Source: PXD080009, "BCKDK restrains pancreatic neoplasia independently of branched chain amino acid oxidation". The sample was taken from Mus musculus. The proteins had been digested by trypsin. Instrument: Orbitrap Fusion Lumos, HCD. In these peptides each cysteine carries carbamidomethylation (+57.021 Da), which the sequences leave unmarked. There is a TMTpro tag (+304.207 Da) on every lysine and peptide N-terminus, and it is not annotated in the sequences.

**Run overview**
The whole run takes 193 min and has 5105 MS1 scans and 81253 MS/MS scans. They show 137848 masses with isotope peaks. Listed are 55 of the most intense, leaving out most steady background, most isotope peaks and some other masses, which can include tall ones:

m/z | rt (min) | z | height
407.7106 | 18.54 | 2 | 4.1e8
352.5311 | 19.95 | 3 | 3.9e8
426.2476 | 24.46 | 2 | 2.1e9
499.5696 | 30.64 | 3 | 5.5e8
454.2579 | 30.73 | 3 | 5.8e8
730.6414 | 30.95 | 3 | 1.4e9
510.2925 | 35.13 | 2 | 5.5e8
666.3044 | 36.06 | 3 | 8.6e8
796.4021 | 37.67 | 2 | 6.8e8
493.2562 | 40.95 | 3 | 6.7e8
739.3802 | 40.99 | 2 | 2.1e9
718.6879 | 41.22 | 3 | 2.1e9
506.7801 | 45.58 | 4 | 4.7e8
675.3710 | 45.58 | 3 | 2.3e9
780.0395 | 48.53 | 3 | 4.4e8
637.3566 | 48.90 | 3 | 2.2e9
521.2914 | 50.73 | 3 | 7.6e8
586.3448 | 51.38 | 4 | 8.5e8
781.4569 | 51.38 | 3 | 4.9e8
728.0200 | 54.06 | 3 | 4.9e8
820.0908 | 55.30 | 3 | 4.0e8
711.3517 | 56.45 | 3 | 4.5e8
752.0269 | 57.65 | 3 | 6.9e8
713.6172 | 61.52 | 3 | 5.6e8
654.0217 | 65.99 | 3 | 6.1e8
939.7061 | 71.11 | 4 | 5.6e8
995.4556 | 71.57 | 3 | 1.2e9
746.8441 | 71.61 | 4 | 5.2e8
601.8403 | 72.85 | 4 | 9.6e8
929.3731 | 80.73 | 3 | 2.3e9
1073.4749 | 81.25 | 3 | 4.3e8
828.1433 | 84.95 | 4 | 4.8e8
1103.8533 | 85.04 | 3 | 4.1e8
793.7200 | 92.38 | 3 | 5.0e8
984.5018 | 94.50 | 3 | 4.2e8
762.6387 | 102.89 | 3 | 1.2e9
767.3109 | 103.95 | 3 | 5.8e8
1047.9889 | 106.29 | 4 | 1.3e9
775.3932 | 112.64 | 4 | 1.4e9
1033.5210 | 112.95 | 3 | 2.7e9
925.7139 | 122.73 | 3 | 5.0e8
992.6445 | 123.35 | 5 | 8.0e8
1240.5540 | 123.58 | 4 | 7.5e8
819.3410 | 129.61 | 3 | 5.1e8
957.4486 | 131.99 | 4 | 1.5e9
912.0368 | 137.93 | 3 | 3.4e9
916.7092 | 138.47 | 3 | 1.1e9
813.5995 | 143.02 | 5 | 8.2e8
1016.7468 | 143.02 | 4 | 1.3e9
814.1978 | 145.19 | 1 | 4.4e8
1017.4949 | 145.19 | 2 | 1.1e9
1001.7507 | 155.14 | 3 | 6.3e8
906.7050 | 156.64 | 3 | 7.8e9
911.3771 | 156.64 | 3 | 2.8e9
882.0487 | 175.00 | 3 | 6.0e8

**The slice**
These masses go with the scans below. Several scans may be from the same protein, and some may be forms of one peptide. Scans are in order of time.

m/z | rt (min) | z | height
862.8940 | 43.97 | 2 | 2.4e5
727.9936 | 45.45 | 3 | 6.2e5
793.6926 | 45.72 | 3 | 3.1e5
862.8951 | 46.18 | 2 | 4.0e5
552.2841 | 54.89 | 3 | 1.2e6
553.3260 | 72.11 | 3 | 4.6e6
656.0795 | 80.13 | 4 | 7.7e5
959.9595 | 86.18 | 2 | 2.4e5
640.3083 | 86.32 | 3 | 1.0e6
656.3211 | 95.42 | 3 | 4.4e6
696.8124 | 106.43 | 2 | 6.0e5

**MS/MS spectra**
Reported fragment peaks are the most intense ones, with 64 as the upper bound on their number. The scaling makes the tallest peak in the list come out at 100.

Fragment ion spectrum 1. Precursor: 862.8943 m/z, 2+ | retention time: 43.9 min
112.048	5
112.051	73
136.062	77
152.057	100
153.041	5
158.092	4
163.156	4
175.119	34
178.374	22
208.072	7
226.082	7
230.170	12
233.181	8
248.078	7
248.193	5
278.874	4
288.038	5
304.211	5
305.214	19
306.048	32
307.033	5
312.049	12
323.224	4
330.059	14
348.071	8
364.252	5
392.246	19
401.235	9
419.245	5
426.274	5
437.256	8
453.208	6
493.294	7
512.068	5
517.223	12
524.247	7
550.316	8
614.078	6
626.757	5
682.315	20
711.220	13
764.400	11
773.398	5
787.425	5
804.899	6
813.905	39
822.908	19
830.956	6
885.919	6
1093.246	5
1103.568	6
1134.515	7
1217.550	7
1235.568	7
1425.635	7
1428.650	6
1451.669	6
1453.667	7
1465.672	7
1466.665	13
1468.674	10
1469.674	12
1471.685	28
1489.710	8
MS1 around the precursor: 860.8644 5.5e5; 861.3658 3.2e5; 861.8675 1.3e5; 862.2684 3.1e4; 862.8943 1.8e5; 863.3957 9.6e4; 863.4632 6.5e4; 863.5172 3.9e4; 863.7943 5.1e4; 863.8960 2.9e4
ID: STGPGT[Phospho]GTGTAYDR
Est. probability: 55%
Could also be: STGPGTGT[Phospho]GTAYDR (prob. 40%)
From: Claudin-3 (Cldn3, Q9Z0G9)
Marked peaks (top candidate):
mz,ion
813.905,precursor-H3PO4 2+
175.119,y1
682.315,y6
305.214,cleaved tag
392.246,b1
550.316,b3
524.247,y4
1134.515,y12-H3PO4
1235.568,y13-H3PO4
493.294,b2
453.208,y3
1103.568,b10-H3PO4
787.425,b6-H3PO4
364.252,a1
158.092,y1-NH3

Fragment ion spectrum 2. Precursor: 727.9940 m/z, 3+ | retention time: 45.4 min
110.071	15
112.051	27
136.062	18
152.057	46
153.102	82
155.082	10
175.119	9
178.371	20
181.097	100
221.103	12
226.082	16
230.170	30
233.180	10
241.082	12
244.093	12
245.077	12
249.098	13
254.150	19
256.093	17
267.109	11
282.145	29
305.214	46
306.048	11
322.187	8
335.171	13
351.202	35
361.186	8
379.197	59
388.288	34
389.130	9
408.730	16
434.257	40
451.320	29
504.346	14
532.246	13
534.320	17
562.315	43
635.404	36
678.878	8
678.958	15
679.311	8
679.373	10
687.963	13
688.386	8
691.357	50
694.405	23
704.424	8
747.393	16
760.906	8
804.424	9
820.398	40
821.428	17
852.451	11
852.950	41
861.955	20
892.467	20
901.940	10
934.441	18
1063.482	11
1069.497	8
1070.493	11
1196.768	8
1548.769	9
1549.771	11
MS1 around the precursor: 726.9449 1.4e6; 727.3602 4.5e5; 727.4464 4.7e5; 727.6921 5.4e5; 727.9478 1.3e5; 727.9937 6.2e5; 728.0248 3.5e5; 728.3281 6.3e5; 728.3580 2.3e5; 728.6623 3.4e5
ID: EQEENEEAKS[Phospho]GED
Est. probability: 99%
From: Gamma-synuclein (Sncg, Q9Z0F7)
Marked peaks:
mz,ion
691.357,b3
305.214,cleaved tag
562.315,b2
434.257,b1
820.398,b4
892.467,y6-H3PO4
934.441,b5
821.428,y5-H3PO4
534.320,a2
245.077,y2-H2O
1063.482,b6
389.130,y4-H3PO4

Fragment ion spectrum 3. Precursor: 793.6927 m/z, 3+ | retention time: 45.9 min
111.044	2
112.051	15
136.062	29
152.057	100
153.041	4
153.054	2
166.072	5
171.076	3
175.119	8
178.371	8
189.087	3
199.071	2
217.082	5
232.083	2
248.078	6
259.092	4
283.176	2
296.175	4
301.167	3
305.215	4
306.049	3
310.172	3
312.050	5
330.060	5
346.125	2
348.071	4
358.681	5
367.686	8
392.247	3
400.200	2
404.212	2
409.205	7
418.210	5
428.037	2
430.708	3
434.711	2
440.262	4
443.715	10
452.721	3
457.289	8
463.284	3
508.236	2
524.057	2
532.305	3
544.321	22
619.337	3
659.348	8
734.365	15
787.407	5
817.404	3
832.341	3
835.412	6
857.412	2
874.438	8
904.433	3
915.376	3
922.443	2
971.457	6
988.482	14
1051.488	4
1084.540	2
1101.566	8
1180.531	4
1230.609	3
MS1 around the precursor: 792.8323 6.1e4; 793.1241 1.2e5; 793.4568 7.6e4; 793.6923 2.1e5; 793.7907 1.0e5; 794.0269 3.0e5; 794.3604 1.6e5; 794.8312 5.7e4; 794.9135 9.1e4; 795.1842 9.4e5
ID: unassigned

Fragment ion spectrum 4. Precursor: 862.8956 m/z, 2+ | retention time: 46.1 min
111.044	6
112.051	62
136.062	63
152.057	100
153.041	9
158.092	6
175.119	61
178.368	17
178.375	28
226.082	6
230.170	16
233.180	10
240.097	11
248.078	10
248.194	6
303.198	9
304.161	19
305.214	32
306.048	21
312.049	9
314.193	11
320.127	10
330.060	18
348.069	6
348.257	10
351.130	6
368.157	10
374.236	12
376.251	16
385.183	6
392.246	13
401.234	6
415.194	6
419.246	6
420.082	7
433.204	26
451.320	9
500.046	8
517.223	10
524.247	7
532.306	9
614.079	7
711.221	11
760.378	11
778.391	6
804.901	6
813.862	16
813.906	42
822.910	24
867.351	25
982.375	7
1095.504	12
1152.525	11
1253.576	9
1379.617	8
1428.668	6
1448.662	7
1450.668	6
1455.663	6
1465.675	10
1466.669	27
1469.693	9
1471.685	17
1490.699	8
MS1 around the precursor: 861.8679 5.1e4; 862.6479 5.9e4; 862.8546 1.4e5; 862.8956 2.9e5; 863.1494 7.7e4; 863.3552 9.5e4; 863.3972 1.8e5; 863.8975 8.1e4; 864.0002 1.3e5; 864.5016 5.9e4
ID: S[Phospho]TGPGTGTGTAYDR
Est. probability: 70%
Could also be: ST[Phospho]GPGTGTGTAYDR (prob. 20%)
From: Claudin-3 (Cldn3, Q9Z0G9)
Marked peaks (top candidate):
mz,ion
175.119,y1
813.906,precursor-H3PO4 2+
305.214,cleaved tag
1095.504,y11
1152.525,y12
1253.576,y13
532.306,b3-H3PO4
524.247,y4
158.092,y1-NH3

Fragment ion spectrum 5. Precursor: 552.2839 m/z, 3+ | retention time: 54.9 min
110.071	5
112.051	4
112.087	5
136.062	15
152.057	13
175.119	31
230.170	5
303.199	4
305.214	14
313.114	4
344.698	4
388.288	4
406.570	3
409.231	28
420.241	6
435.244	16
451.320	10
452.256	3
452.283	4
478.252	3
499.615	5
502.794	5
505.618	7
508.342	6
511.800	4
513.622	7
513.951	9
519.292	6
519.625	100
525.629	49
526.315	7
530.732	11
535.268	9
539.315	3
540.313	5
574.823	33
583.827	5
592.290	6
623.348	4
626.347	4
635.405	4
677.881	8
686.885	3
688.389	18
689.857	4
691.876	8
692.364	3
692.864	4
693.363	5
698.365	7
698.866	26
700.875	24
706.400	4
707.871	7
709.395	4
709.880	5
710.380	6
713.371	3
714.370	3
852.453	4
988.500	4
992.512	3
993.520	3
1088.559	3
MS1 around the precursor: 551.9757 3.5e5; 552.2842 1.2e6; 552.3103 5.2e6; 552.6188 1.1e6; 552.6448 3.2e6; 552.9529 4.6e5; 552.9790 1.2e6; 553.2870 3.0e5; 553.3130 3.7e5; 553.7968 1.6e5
ID: FSSSRPLS[Phospho]PHR
Est. probability: 99%
From: Vinexin (Sorbs3, Q9R1Z8)
Marked peaks:
mz,ion
519.625,precursor-H3PO4 3+
574.823,b8-H3PO4 2+
175.119,y1
409.231,y3
688.389,y6-H3PO4
435.244,b5 2+
305.214,cleaved tag
691.876,b10-H3PO4 2+
110.071,immonium H
112.087,immonium R-NH3
540.313,b7 2+
452.283,b1
623.348,b9-H3PO4 2+
344.698,y6-H3PO4 2+
626.347,b3
852.453,b5-NH3
478.252,y4-H3PO4
539.315,b2

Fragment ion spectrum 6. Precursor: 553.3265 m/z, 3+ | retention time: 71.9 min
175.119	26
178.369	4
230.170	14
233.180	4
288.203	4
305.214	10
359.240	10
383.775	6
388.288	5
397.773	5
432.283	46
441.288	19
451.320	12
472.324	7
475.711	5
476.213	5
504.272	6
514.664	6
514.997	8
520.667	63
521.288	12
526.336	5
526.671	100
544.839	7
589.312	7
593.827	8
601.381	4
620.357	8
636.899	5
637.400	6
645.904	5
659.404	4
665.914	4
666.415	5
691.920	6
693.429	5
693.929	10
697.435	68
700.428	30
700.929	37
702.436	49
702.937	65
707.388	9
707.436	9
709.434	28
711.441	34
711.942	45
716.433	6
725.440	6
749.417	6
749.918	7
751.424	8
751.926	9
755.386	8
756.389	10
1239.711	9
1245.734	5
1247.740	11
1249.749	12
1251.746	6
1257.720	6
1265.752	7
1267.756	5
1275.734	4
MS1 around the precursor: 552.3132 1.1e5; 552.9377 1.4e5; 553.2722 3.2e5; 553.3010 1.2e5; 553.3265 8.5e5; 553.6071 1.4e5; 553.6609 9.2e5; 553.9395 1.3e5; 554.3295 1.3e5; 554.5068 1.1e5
ID: GKS[Phospho]PQLALR
Est. probability: 99%
From: UBX domain-containing protein 6 (Ubxn6, Q99PL6)
Marked peaks:
mz,ion
697.435,y6
520.667,precursor-H3PO4 3+
432.283,b3-H3PO4 2+
175.119,y1
521.288,b4-NH3 2+
305.214,cleaved tag
359.240,y3
593.827,b5 2+
472.324,y4
544.839,b5-H3PO4 2+
637.400,b7-H3PO4 2+ isotope
636.899,b7-H3PO4 2+
397.773,b2 2+
601.381,b6-H3PO4 2+
288.203,y2

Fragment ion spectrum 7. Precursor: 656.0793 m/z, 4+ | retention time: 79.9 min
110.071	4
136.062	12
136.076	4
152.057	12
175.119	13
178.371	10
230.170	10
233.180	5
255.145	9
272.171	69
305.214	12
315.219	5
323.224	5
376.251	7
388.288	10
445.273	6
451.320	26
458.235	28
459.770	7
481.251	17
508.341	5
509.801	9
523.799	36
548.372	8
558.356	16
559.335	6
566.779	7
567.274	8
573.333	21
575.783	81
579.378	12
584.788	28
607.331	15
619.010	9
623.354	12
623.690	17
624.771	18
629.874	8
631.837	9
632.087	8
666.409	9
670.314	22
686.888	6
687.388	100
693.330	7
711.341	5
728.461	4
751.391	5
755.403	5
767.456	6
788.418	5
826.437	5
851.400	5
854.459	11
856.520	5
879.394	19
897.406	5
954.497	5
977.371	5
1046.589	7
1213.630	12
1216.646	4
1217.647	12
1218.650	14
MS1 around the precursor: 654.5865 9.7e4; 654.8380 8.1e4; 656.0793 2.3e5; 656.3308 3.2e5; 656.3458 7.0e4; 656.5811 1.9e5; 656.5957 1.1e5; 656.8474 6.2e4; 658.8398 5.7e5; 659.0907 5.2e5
ID: RSEGALQVLDPGSRT[Phospho]PDGEPR
Est. probability: 60%
Could also be: RSEGALQVLDPGS[Phospho]RTPDGEPR (prob. 30%)
From: KN motif and ankyrin repeat domain-containing protein 3 (Kank3, Q9Z1P7)
Marked peaks (top candidate):
mz,ion
687.388,b10 2+
575.783,y11-H3PO4 2+
272.171,y2
523.799,b7 2+
458.235,y4
670.314,y6
573.333,b8 2+
624.771,y11 2+
175.119,y1
305.214,cleaved tag
255.145,y2-NH3
629.874,b9 2+
1046.589,b7
459.770,b6 2+
788.418,b5-NH3

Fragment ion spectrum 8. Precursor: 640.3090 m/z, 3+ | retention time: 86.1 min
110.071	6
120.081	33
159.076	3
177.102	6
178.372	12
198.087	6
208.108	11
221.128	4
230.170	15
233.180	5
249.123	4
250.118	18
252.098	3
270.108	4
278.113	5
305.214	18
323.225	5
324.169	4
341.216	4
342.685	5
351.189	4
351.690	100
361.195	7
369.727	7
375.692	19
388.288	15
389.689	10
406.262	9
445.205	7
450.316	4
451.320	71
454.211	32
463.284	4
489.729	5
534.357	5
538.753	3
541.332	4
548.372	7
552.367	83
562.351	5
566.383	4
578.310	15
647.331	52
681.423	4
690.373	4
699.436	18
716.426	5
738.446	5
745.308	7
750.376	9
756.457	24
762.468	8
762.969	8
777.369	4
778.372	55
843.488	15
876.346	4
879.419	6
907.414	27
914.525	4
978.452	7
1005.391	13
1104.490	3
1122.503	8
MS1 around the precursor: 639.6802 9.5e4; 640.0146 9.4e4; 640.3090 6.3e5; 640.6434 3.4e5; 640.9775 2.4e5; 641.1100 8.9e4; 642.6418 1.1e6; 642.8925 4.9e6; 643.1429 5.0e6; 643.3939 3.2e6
ID: TGDS[Phospho]MEASGFTK
Est. probability: 99%
From: EMILIN-2 (Emilin2, Q8K482)
Marked peaks:
mz,ion
552.367,y2
451.320,y1
778.372,b5-H3PO4
647.331,b4-H3PO4
120.081,immonium F
907.414,b6-H3PO4
756.457,y4
699.436,y3
305.214,cleaved tag
578.310,b3
843.488,y5
1005.391,b6
406.262,b1
1122.503,b9-H3PO4
978.452,b7-H3PO4
745.308,b4
369.727,y4-H2O 2+
738.446,y4-H2O
534.357,y2-H2O
463.284,b2
221.128,int FT-CO
249.123,int FT
341.216,y3-H2O 2+
914.525,y6
681.423,y3-H2O
876.346,b5
159.076,int AS

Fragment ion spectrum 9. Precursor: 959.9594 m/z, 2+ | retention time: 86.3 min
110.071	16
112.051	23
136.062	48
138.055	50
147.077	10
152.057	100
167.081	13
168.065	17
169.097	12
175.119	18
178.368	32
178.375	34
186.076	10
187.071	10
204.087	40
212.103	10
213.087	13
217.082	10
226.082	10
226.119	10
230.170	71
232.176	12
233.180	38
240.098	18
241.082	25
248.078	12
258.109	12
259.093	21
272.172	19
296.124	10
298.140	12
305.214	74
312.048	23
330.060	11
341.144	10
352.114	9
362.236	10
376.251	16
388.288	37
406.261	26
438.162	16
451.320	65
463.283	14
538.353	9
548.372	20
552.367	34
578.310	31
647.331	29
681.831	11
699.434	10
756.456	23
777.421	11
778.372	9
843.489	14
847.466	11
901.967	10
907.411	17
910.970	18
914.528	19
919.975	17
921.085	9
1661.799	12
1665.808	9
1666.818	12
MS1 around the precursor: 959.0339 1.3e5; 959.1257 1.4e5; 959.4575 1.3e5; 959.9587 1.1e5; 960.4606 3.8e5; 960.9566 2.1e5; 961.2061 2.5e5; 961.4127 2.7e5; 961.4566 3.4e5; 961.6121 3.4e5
The same neutral mass as scan 8, at another charge and at about the same time. The peaks in common include scan 8's b2, b3, y1, y2, y3, y4, y5 and y6.
ID: TGDS[Phospho]MEASGFTK
Est. probability: 99%
From: EMILIN-2 (Emilin2, Q8K482)
Marked peaks:
mz,ion
305.214,cleaved tag
451.320,y1
552.367,y2
578.310,b3
647.331,b4-H3PO4
406.261,b1
756.456,y4
914.528,y6
910.970,precursor-H3PO4 2+
907.411,b6-H3PO4
843.489,y5
463.283,b2
699.434,y3
778.372,b5-H3PO4

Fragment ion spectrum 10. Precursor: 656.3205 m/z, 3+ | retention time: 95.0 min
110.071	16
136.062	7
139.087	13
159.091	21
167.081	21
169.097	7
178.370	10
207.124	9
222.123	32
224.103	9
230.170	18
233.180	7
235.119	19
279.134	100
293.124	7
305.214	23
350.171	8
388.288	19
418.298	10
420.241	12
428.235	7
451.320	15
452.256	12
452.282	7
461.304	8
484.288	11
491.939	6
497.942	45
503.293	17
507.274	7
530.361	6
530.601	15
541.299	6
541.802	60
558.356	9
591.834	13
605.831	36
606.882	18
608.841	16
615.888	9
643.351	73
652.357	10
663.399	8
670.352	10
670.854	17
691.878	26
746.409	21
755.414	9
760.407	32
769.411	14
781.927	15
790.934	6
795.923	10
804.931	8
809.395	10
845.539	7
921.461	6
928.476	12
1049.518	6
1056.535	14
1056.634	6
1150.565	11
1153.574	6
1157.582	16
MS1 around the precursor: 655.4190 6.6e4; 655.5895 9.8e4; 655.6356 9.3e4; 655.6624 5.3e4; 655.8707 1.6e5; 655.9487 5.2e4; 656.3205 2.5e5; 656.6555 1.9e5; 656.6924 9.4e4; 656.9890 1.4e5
ID: LSSAWRPNS[Phospho]PHAPY
Est. probability: 99%
From: Vinexin (Sorbs3, Q9R1Z8)
Marked peaks:
mz,ion
279.134,y2
643.351,b9-H3PO4 2+
760.407,b11-H3PO4 2+
691.878,b10-H3PO4 2+
305.214,cleaved tag
159.091,immonium W
503.293,b6 2+
110.071,immonium H
608.841,b8 2+
418.298,b1
795.923,b12-H3PO4 2+
809.395,b11 2+
350.171,y3
663.399,b4

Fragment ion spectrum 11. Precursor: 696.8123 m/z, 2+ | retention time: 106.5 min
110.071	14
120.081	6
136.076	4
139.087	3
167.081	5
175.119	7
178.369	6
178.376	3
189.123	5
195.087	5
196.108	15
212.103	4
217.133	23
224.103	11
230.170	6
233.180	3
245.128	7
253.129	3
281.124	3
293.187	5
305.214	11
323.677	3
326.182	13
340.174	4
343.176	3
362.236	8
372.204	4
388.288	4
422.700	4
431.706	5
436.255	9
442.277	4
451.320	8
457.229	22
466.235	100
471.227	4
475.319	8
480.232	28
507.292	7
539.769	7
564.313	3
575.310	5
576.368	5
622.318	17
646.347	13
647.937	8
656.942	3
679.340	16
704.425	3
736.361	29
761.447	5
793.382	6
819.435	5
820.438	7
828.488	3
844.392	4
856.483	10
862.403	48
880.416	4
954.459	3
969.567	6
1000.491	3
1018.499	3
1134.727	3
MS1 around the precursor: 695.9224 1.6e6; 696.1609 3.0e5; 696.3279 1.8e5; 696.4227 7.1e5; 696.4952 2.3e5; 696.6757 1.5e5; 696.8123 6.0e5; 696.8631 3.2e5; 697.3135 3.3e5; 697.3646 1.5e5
ID: MADGGGS[Phospho]PFLG
Est. probability: 99%
From: Vinexin (Sorbs3, Q9R1Z8)
Marked peaks:
mz,ion
862.403,b7-H3PO4
736.361,b5
622.318,b3
679.340,b4
305.214,cleaved tag
436.255,b1
507.292,b2
793.382,b6
120.081,immonium F
189.123,y2

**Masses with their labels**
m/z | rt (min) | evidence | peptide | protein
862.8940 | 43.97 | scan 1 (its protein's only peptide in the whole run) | STGPGT[Phospho]GTGTAYDR (site uncertain) | Cldn3 (rests on one peptide)
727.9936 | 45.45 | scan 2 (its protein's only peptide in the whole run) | EQEENEEAKS[Phospho]GED | Sncg (rests on one peptide)
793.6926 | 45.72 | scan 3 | unassigned | -
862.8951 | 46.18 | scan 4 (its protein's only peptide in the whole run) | S[Phospho]TGPGTGTGTAYDR (site uncertain) | Cldn3 (rests on one peptide)
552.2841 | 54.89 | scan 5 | FSSSRPLS[Phospho]PHR | Sorbs3
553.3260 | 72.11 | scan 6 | GKS[Phospho]PQLALR | Ubxn6
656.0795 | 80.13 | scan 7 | RSEGALQVLDPGSRT[Phospho]PDGEPR (site uncertain) | Kank3
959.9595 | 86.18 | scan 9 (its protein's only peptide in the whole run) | TGDS[Phospho]MEASGFTK | Emilin2 (rests on one peptide)
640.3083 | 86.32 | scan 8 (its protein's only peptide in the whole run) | TGDS[Phospho]MEASGFTK | Emilin2 (rests on one peptide)
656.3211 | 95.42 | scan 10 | LSSAWRPNS[Phospho]PHAPY | Sorbs3
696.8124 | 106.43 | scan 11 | MADGGGS[Phospho]PFLG | Sorbs3

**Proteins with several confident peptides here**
- Scans 5, 10 and 11: 3 peptides of Vinexin (Sorbs3, Q9R1Z8). These scans cover residues 381-416 of its 733 residues.